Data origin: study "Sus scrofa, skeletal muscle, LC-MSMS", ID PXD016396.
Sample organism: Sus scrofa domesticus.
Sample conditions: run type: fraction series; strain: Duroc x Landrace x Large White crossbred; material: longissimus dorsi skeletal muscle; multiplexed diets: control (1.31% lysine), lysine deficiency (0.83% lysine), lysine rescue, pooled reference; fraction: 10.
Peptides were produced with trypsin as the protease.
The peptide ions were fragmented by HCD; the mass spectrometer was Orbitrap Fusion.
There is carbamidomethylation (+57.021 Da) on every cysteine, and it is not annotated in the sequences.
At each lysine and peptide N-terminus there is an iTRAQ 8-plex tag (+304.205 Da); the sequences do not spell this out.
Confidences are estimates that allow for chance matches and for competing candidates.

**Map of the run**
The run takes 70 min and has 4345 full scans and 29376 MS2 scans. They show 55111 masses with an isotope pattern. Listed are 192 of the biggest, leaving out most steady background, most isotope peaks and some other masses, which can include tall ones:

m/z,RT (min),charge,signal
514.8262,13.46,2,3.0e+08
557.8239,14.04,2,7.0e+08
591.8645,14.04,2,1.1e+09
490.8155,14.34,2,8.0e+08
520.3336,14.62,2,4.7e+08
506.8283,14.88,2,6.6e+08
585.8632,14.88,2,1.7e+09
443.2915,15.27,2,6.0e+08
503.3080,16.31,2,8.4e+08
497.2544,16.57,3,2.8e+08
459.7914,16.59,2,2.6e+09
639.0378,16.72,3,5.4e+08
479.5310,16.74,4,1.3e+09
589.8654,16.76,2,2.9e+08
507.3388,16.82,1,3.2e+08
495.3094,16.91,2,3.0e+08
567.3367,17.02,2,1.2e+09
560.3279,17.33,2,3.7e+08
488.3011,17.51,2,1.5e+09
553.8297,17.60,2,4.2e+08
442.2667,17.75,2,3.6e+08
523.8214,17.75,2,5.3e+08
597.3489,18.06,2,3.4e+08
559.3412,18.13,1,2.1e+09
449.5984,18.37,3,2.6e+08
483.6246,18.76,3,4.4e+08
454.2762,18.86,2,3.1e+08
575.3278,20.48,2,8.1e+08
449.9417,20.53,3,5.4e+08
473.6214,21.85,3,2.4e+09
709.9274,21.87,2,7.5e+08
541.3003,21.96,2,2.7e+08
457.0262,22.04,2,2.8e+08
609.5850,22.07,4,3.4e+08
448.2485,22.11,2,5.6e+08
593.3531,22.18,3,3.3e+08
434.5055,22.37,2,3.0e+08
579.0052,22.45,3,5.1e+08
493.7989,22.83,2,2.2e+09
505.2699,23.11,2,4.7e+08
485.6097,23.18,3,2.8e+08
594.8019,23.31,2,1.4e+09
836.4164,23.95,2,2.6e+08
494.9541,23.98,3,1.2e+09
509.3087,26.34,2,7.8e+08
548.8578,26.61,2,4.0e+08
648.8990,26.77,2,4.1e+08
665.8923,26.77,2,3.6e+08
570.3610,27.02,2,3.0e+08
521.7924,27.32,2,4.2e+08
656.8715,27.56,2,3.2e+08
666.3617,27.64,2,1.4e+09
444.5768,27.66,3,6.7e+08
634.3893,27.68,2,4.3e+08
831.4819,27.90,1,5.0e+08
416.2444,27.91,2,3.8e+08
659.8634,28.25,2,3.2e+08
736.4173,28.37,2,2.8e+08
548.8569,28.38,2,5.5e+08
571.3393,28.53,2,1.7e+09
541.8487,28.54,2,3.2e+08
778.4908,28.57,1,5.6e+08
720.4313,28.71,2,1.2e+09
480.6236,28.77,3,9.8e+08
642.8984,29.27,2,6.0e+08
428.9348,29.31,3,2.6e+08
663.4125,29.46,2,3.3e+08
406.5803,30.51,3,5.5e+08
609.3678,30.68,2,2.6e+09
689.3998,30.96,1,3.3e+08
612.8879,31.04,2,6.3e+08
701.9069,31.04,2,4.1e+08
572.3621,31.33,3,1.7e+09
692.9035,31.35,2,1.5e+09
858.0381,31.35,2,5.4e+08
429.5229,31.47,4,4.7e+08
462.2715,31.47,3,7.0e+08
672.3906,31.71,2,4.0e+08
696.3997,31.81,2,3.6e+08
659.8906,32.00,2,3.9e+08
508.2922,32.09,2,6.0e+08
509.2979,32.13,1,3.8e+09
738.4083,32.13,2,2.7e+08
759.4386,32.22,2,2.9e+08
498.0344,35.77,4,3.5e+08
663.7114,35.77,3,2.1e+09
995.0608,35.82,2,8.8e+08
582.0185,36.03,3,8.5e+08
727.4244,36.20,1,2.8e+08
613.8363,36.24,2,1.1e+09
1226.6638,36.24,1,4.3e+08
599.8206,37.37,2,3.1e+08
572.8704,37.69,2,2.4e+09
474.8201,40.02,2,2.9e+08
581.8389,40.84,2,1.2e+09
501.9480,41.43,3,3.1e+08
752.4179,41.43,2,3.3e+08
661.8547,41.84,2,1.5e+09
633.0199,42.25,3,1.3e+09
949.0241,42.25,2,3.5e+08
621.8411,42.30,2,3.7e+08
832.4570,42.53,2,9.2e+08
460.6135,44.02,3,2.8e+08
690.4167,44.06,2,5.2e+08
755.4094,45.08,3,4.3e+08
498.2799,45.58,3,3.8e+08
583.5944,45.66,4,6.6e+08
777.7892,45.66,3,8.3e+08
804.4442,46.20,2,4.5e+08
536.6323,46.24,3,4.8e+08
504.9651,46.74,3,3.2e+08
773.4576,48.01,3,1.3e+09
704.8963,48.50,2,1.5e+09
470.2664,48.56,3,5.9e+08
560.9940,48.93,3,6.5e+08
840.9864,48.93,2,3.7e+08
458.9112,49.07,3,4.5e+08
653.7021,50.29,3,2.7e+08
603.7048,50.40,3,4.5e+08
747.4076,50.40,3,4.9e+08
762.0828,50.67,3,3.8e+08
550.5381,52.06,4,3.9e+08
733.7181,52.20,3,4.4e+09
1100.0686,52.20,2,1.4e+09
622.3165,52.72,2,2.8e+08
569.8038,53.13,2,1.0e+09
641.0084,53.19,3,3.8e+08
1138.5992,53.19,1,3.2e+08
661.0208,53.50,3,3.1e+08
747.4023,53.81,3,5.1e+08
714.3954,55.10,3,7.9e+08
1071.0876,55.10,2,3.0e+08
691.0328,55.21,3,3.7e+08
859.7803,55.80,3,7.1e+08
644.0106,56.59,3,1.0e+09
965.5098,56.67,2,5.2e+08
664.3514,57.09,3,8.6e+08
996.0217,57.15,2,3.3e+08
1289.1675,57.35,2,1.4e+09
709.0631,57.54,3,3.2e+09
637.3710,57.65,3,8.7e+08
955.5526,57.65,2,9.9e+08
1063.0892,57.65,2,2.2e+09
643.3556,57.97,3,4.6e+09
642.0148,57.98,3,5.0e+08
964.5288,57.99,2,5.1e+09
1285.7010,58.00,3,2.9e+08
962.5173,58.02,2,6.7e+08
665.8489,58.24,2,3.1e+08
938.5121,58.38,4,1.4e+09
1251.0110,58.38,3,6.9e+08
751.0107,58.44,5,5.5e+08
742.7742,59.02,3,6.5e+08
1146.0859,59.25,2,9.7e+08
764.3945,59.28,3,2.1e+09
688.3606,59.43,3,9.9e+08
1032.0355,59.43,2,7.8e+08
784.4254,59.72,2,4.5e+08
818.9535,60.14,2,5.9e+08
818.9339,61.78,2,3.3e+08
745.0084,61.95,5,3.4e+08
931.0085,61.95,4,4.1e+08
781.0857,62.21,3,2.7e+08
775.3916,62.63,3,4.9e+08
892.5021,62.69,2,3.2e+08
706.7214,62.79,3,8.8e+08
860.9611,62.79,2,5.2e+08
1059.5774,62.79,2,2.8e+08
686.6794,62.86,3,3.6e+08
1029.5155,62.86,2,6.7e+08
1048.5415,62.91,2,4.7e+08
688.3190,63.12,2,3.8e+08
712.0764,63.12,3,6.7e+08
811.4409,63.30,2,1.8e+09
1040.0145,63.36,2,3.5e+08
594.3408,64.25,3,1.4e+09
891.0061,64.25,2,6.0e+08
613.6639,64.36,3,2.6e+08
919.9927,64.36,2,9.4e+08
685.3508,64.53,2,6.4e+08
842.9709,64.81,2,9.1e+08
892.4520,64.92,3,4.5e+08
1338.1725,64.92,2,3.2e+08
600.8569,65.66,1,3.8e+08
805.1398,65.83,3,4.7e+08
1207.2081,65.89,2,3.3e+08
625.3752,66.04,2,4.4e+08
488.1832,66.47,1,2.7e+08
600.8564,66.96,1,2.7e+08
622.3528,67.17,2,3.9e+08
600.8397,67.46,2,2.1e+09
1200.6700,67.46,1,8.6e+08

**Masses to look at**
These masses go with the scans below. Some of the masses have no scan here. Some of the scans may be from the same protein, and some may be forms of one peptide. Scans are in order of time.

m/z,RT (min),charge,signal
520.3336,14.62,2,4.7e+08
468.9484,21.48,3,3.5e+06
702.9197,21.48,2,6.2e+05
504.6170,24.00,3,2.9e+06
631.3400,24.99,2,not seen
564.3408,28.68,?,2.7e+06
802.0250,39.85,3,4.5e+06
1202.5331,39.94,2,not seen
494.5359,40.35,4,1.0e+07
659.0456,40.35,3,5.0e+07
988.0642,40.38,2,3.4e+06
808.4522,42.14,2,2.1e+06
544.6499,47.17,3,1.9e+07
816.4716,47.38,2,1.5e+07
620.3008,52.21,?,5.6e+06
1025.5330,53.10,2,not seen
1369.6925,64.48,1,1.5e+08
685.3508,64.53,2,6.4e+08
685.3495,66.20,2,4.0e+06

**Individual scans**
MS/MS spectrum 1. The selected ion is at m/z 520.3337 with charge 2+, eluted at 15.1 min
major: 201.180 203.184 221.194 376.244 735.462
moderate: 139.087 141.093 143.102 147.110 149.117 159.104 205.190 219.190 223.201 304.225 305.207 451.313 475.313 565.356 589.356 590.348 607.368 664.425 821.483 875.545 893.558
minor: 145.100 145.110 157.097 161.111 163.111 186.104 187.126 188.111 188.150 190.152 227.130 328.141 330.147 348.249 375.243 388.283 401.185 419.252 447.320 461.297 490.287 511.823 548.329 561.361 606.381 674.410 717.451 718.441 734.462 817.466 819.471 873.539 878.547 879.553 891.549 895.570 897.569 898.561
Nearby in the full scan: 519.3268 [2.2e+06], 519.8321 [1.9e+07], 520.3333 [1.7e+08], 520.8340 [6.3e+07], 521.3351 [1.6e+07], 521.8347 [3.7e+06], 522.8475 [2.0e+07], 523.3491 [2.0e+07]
Marked peaks: no ion series assigned
Peptide call: unidentified

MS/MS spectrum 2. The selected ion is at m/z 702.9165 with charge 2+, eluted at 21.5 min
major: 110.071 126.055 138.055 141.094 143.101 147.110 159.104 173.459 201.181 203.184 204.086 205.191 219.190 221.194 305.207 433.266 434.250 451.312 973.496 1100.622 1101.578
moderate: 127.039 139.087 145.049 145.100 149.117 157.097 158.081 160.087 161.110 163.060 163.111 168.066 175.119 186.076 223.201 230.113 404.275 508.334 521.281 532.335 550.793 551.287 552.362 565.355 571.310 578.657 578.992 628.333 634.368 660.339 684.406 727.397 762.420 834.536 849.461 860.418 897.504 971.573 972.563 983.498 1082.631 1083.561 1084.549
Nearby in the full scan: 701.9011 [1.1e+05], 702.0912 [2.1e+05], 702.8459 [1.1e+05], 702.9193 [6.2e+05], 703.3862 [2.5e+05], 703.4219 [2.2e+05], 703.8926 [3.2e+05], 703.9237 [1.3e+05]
Marked peaks: 451.312 y1, 508.334 y2, 565.355 y3, 834.536 y6, 971.573 y7, 434.250 b1, 571.310 b2, 628.333 b3, 727.397 b4, 897.504 b6, 110.071 imm(H)
Peptide call: EHGVLGGK 90%
Protein: DDAH family member 2, ADMA-independent (DDAH2, A0A8D0QC41)

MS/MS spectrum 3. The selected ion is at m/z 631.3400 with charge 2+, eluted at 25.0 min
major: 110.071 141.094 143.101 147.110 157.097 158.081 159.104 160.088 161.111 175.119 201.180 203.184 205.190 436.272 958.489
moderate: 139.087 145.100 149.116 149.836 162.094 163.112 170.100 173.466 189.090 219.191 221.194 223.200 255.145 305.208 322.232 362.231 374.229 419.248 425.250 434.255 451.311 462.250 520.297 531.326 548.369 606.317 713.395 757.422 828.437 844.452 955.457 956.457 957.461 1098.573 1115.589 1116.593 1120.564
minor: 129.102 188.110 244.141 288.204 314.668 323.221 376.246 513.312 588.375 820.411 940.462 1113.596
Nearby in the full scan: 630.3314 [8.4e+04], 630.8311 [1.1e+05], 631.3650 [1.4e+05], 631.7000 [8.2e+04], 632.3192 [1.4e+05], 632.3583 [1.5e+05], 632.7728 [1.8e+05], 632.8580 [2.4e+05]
Marked peaks: 175.119 y1, 288.204 y2, 513.312 y5, 713.395 y7, 434.255 b1, 425.250 y4-NH3, 956.457 b7-H2O, 957.461 b7-H2O isotope
Peptide call: EDAEAPGIR 90%
Protein: Hepatoma-derived growth factor (HDGF, A0A0B8RSU5)

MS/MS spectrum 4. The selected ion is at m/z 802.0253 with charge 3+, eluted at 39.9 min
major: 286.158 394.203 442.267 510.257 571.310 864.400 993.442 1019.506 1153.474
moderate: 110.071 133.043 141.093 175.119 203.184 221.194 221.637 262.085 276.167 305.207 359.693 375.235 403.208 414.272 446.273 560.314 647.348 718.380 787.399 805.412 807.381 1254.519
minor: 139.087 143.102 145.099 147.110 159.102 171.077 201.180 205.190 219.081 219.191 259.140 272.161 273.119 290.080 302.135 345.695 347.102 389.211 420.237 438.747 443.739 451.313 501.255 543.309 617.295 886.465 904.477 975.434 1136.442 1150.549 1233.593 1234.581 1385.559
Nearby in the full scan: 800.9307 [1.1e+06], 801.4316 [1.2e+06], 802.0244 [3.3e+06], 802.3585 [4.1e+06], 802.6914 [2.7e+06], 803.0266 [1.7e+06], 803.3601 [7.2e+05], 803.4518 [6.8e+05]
Marked peaks: 175.119 y1, 276.167 y2, 375.235 y3, 446.273 y4, 560.314 y5, 647.348 y6, 807.381 y7, 864.400 y8, 993.442 y9, 1153.474 y10, 1254.519 y11, 1385.559 y12, 442.267 b1, 221.637 b1++, 571.310 b2, 286.158 b2++, 718.380 b3, 359.693 b3++, 805.412 b4, 403.208 b4++, 904.477 b5, 1019.506 b6, 510.257 b6++, 1150.549 b7, 259.140 y2-NH3, 975.434 y9-H2O, 1136.442 y10-NH3, 787.399 b4-H2O, 394.203 b4-H2O++, 886.465 b5-H2O, 443.739 b5-H2O++, 501.255 b6-H2O++, 1233.593 b8-H2O, 617.295 b8-H2O++, 414.272 a1, 543.309 a2, 262.085 internal TC, 272.161 internal AVT, 273.119 internal SNA, 290.080 internal CE, 302.135 internal SVD, 347.102 internal CEG, 110.071 imm(H), 133.043 imm(C(cam))
Peptide call: HEFSVDMTCEGCSNAVTR 99%
Protein: Copper transport protein ATOX1 (ATOX1, A0A8D0IR62)

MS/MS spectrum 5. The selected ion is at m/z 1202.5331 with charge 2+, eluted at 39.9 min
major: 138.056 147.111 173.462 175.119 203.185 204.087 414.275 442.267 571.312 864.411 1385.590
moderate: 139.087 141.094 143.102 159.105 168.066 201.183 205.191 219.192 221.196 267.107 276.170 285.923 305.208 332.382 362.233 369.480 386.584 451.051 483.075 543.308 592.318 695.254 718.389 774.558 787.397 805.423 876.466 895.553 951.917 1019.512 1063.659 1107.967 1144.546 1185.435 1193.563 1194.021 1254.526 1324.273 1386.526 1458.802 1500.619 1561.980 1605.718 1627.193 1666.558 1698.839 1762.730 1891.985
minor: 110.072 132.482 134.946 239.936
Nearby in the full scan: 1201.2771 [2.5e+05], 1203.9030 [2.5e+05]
The same neutral mass as scan 4, at another charge and at about the same time. Recurring here: that scan's b2, b3, b4, b6, y1, y2, y8 and y11.
Marked peaks: 175.119 y1, 276.170 y2, 864.411 y8, 1254.526 y11, 442.267 b1, 571.312 b2, 718.389 b3, 805.423 b4, 1019.512 b6, 787.397 b4-H2O, 414.275 a1, 1194.021 parent-NH3++, 110.072 imm(H)
Peptide call: HEFSVDMTCEGCSNAVTR 99%
Protein: Copper transport protein ATOX1 (ATOX1, A0A8D0IR62)

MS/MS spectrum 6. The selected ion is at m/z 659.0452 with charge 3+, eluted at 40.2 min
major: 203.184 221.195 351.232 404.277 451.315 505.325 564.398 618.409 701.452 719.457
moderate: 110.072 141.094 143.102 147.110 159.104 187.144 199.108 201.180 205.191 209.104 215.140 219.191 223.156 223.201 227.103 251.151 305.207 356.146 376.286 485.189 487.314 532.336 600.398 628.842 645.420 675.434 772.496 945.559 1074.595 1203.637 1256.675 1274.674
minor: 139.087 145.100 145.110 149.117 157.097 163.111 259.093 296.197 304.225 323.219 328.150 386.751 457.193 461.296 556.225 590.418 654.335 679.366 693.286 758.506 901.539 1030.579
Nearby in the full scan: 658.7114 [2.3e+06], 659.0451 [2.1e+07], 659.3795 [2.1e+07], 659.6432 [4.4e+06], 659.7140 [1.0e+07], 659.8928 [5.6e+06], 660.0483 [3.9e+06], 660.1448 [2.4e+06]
Marked peaks: 451.315 y1, 564.398 y2, 701.452 y3, 351.232 y3++, 772.496 y4, 386.751 y4++, 901.539 y5, 1030.579 y6, 1256.675 y8, 628.842 y8++, 679.366 y9++, 404.277 b1, 505.325 b2, 618.409 b3, 719.457 b4, 945.559 b6, 1074.595 b7, 1203.637 b8, 1274.674 b9, 487.314 b2-H2O, 600.398 b3-H2O, 376.286 a1, 590.418 a3, 187.144 internal TL-CO, 199.108 internal TP, 209.104 internal AH, 215.140 internal TL, 223.156 internal HL-CO, 227.103 internal PE, 251.151 internal HL, 259.093 internal EE, 328.150 internal TPE, 356.146 internal PEE, 457.193 internal TPEE, 485.189 internal PEEE, 556.225 internal PEEEA, 693.286 internal PEEEAH, 110.072 imm(H)
Peptide call: VTLTPEEEAHLK 99%
Protein: L-lactate dehydrogenase A chain (LDHA, P00339)

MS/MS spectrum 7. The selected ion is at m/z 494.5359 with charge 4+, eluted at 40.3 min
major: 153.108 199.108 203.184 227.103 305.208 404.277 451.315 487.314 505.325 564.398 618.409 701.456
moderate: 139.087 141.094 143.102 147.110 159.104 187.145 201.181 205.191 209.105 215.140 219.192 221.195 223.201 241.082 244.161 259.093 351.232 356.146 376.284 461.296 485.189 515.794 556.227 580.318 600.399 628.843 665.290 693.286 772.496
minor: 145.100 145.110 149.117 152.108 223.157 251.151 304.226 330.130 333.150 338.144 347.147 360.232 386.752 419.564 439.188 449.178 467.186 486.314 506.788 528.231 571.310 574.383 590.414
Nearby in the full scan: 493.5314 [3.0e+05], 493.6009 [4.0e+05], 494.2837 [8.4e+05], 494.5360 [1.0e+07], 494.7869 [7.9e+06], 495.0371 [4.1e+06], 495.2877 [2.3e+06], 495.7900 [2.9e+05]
The same neutral mass as scan 6, in a different charge state and at about the same time. Recurring here: that scan's b3, y1, y2, y3, y3++, y4, y4++ and y8++.
Marked peaks: 451.315 y1, 564.398 y2, 701.456 y3, 351.232 y3++, 772.496 y4, 386.752 y4++, 515.794 y6++, 580.318 y7++, 628.843 y8++, 419.564 y8+++, 404.277 b1, 505.325 b2, 618.409 b3, 506.788 y6-H2O++, 571.310 y7-H2O++, 487.314 b2-H2O, 600.399 b3-H2O, 376.284 a1, 590.414 a3, 187.145 internal TL-CO, 199.108 internal TP, 215.140 internal TL, 227.103 internal PE, 241.082 internal EE-H2O, 251.151 internal HL, 259.093 internal EE, 330.130 internal EEA, 338.144 internal EAH, 356.146 internal PEE, 467.186 internal EEAH, 485.189 internal PEEE, 556.227 internal PEEEA
Peptide call: VTLTPEEEAHLK 99%
Protein: L-lactate dehydrogenase A chain (LDHA, P00339)

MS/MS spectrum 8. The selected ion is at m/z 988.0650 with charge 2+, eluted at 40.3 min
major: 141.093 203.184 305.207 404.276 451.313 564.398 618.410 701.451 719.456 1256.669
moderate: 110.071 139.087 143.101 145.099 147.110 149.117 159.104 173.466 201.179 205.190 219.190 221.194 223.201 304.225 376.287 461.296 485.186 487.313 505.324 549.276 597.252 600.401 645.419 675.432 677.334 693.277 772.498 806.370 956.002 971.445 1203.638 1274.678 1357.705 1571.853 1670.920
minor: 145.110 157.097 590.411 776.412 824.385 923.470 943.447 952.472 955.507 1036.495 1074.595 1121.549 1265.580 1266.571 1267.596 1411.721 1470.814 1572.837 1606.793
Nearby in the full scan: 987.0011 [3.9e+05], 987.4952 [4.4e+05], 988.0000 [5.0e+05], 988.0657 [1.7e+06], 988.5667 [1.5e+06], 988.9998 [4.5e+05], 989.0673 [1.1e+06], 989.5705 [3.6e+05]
The same neutral mass as scan 7, in a different charge state and at about the same time. The peaks in common include scan 7's b1, b2, b3, y1, y2, y3 and y4.
Marked peaks: 451.313 y1, 564.398 y2, 701.451 y3, 772.498 y4, 1256.669 y8, 1357.705 y9, 1470.814 y10, 1571.853 y11, 404.276 b1, 505.324 b2, 618.410 b3, 719.456 b4, 1074.595 b7, 1203.638 b8, 1274.678 b9, 1411.721 b10, 487.313 b2-H2O, 600.401 b3-H2O, 376.287 a1, 590.411 a3, 485.186 internal PEEE, 693.277 internal PEEEAH, 110.071 imm(H)
Peptide call: VTLTPEEEAHLK 99%
Protein: L-lactate dehydrogenase A chain (LDHA, P00339)

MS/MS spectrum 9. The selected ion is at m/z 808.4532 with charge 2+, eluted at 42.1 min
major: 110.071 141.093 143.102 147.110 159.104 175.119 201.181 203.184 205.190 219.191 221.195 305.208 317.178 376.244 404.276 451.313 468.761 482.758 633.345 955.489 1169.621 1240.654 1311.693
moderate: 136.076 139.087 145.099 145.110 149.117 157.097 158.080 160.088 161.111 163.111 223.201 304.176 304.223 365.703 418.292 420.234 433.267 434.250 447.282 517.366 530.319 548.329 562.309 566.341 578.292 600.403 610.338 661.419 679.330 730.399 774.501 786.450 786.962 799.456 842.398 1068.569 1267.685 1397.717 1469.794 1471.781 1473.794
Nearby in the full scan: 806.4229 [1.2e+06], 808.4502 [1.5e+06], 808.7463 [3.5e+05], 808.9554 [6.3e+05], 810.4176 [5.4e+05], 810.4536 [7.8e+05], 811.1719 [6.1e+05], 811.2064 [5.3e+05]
Marked peaks: 175.119 y1, 578.292 y6, 679.330 y7, 842.398 y8, 955.489 y9, 1068.569 y10, 1169.621 y11, 1240.654 y12, 376.244 b1, 447.282 b2, 548.329 b3, 661.419 b4, 774.501 b5, 530.319 b3-H2O, 799.456 parent-H2O++, 136.076 imm(Y)
Peptide call: AATIIYTSGTTGR 99%
Protein: Malonate--CoA ligase ACSF3, mitochondrial (ACSF3, A0A286ZYB0)

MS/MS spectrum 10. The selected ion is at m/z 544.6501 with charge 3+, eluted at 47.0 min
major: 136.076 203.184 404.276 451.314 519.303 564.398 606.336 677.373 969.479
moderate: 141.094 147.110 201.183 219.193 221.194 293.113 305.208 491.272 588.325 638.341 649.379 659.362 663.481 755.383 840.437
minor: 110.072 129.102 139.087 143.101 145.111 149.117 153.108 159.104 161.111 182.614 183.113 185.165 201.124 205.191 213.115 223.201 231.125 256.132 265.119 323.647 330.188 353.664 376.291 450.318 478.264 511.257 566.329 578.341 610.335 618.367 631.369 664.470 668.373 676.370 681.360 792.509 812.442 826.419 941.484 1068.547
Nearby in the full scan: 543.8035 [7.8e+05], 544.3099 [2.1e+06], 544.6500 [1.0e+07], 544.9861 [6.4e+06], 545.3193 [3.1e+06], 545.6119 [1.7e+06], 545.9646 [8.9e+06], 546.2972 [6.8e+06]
Marked peaks: 451.314 y1, 564.398 y2, 792.509 y4, 404.276 b1, 519.303 b2, 606.336 b3, 677.373 b4, 840.437 b5, 969.479 b6, 1068.547 b7, 588.325 b3-H2O, 659.362 b4-H2O, 578.341 a3, 649.379 a4, 812.442 a5, 941.484 a6, 265.119 internal YE-CO, 293.113 internal YE, 136.076 imm(Y)
Peptide call: VDSAYEVIK 99%
Protein: L-lactate dehydrogenase A chain (LDHA, P00339)

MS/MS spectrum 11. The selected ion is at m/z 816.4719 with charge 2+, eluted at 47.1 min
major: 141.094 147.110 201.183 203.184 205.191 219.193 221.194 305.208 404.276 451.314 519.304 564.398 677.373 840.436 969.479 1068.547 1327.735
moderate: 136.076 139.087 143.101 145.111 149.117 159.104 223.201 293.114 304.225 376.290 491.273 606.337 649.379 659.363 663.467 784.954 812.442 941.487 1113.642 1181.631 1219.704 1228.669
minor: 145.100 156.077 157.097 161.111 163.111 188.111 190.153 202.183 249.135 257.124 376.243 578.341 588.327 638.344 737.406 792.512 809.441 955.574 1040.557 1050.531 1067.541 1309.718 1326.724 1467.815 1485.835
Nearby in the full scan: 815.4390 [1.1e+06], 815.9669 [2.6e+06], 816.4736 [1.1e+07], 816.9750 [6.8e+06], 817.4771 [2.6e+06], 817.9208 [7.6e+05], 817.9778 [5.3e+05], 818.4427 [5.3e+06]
The same neutral mass as scan 10, in a different charge state and at about the same time. Recurring here: that scan's b3, b4, b5, b6, b7, y1, y2 and y4.
Marked peaks: 451.314 y1, 564.398 y2, 663.467 y3, 792.512 y4, 955.574 y5, 1113.642 y7, 1228.669 y8, 404.276 b1, 519.304 b2, 606.337 b3, 677.373 b4, 840.436 b5, 969.479 b6, 1068.547 b7, 1181.631 b8, 588.327 b3-H2O, 659.363 b4-H2O, 1050.531 b7-H2O, 578.341 a3, 649.379 a4, 812.442 a5, 941.487 a6, 1040.557 a7, 293.114 internal YE, 136.076 imm(Y)
Peptide call: VDSAYEVIK 99%
Protein: L-lactate dehydrogenase A chain (LDHA, P00339)

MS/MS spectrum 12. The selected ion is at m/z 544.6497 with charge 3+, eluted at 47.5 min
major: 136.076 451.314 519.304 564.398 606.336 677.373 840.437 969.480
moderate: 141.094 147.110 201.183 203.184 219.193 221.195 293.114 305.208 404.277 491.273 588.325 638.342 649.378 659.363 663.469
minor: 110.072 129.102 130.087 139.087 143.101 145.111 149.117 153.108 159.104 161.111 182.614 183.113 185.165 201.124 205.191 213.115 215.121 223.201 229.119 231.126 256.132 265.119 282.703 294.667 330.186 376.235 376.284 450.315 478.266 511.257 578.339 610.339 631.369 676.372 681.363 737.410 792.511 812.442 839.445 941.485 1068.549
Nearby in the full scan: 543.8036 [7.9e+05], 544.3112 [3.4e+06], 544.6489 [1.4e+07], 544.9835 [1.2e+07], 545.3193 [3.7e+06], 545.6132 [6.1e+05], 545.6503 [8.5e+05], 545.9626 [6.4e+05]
Same precursor as scan 10 and at about the same time. Recurring here: that scan's b3, b4, b5, b6, b7, y1, y2 and y4.
Marked peaks: 451.314 y1, 564.398 y2, 282.703 y2++, 663.469 y3, 792.511 y4, 404.277 b1, 519.304 b2, 606.336 b3, 677.373 b4, 840.437 b5, 969.480 b6, 1068.549 b7, 588.325 b3-H2O, 659.363 b4-H2O, 376.284 a1, 578.339 a3, 649.378 a4, 812.442 a5, 941.485 a6, 201.124 internal EV-CO, 229.119 internal EV, 265.119 internal YE-CO, 293.114 internal YE, 136.076 imm(Y)
Peptide call: VDSAYEVIK 99%
Protein: L-lactate dehydrogenase A chain (LDHA, P00339)

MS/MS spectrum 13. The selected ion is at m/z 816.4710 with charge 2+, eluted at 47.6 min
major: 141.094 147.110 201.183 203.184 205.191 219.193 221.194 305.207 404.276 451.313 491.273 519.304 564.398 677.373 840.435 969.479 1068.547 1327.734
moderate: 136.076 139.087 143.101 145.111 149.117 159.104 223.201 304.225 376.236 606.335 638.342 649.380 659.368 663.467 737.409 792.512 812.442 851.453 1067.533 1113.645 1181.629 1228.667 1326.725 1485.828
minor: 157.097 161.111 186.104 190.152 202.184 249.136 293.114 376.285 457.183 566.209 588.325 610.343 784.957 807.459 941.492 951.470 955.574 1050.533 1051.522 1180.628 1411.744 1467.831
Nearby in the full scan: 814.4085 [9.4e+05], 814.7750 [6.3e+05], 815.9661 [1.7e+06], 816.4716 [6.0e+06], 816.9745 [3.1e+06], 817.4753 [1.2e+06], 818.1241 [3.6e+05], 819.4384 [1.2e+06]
The same neutral mass as scan 12, at another charge and at about the same time. Recurring here: that scan's b4, b5, b6, b7, y1, y2, y3 and y4.
Marked peaks: 451.313 y1, 564.398 y2, 663.467 y3, 792.512 y4, 955.574 y5, 1113.645 y7, 1228.667 y8, 404.276 b1, 519.304 b2, 606.335 b3, 677.373 b4, 840.435 b5, 969.479 b6, 1068.547 b7, 1181.629 b8, 588.325 b3-H2O, 659.368 b4-H2O, 951.470 b6-H2O, 1050.533 b7-H2O, 376.285 a1, 649.380 a4, 812.442 a5, 807.459 parent-H2O++, 293.114 internal YE, 136.076 imm(Y)
Peptide call: VDSAYEVIK 99%
Protein: L-lactate dehydrogenase A chain (LDHA, P00339)

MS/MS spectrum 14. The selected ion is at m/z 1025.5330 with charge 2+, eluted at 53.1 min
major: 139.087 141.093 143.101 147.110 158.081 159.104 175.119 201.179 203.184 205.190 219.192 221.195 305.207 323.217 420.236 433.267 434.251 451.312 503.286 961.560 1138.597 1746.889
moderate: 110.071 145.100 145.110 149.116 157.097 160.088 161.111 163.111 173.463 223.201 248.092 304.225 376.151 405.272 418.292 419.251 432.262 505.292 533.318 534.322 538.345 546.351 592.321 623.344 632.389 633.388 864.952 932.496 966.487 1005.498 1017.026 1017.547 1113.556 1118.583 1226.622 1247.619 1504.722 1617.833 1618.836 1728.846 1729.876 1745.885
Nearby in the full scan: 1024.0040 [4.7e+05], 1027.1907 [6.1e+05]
Marked peaks: 175.119 y1, 432.262 y4, 503.286 y5, 1005.498 y10, 1118.583 y11, 1247.619 y12, 1504.722 y14, 1617.833 y15, 433.267 b1, 546.351 b2, 932.496 b5, 1618.836 b12, 405.272 a1, 1017.026 parent-NH3++
Peptide call: QIQEEITGNTEALSGR 99%
Protein: Parvin alpha (A0A4X1TNJ3)

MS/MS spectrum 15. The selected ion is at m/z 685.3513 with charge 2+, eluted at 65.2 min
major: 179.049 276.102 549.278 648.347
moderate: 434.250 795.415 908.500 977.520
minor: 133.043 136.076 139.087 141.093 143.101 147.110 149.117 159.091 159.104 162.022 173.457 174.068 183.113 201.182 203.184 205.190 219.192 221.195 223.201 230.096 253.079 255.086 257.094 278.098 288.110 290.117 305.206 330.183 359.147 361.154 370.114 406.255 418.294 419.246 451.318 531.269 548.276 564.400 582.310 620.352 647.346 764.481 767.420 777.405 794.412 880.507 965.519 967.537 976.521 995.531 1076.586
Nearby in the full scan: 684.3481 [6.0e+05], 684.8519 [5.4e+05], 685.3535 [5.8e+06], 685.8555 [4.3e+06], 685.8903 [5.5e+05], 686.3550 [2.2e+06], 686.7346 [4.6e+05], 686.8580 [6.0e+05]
Marked peaks: 179.049 y1, 276.102 y2, 434.250 b1, 549.278 b2, 648.347 b3, 795.415 b4, 908.500 b5, 995.531 b6, 531.269 b2-H2O, 777.405 b4-H2O, 977.520 b6-H2O, 1076.586 b7-H2O, 406.255 a1, 620.352 a3, 767.420 a4, 880.507 a5, 967.537 a6, 133.043 imm(C(cam))
Peptide call: EDVFLSVPC 99%
Protein: L-lactate dehydrogenase A chain (LDHA, P00339)

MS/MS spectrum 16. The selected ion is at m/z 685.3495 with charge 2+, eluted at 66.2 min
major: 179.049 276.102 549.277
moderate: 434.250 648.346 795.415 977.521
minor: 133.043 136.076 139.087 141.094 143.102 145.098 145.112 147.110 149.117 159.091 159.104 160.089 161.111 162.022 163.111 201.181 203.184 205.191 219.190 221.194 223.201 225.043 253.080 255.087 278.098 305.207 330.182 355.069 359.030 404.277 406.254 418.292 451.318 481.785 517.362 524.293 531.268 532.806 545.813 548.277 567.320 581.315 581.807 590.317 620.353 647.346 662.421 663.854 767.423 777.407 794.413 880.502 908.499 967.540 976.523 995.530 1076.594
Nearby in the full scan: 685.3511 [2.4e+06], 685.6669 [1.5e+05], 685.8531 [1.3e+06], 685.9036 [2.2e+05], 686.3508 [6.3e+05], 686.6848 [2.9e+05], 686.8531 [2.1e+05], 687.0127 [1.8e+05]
The same precursor as scan 15. Recurring here: scan 15's b1, b2, b3, b4, b5, b6, y1 and y2.
Marked peaks: 179.049 y1, 276.102 y2, 434.250 b1, 549.277 b2, 648.346 b3, 795.415 b4, 908.499 b5, 995.530 b6, 531.268 b2-H2O, 777.407 b4-H2O, 977.521 b6-H2O, 1076.594 b7-H2O, 406.254 a1, 620.353 a3, 767.423 a4, 880.502 a5, 967.540 a6, 133.043 imm(C(cam))
Peptide call: EDVFLSVPC 99%
Protein: L-lactate dehydrogenase A chain (LDHA, P00339)

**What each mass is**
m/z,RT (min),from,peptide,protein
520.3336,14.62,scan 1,unknown,-
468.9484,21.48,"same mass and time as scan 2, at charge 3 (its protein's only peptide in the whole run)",EHGVLGGK,DDAH2 (rests on one peptide)
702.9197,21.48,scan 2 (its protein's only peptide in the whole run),EHGVLGGK,DDAH2 (rests on one peptide)
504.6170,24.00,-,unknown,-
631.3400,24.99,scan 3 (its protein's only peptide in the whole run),EDAEAPGIR,HDGF (rests on one peptide)
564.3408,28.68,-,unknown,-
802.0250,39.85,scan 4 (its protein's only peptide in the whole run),HEFSVDMTCEGCSNAVTR,ATOX1 (rests on one peptide)
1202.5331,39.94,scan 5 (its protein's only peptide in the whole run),HEFSVDMTCEGCSNAVTR,ATOX1 (rests on one peptide)
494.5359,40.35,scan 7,VTLTPEEEAHLK,LDHA
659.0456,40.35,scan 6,VTLTPEEEAHLK,LDHA
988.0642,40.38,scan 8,VTLTPEEEAHLK,LDHA
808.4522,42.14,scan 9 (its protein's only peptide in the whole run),AATIIYTSGTTGR,ACSF3 (rests on one peptide)
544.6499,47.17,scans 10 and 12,VDSAYEVIK,LDHA
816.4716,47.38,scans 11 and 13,VDSAYEVIK,LDHA
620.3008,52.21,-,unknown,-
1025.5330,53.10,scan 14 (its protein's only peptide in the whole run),QIQEEITGNTEALSGR,Parvin alpha (A0A4X1TNJ3) (rests on one peptide)
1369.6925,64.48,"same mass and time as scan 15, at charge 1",EDVFLSVPC,LDHA
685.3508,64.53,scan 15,EDVFLSVPC,LDHA
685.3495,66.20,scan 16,EDVFLSVPC,LDHA

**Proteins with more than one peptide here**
- Scans 6, 7, 8, 10, 11, 12, 13, 15 and 16: 3 peptides of L-lactate dehydrogenase A chain (LDHA, P00339). These scans cover residues 235-243, 285-293 and 306-317 of its 332 residues.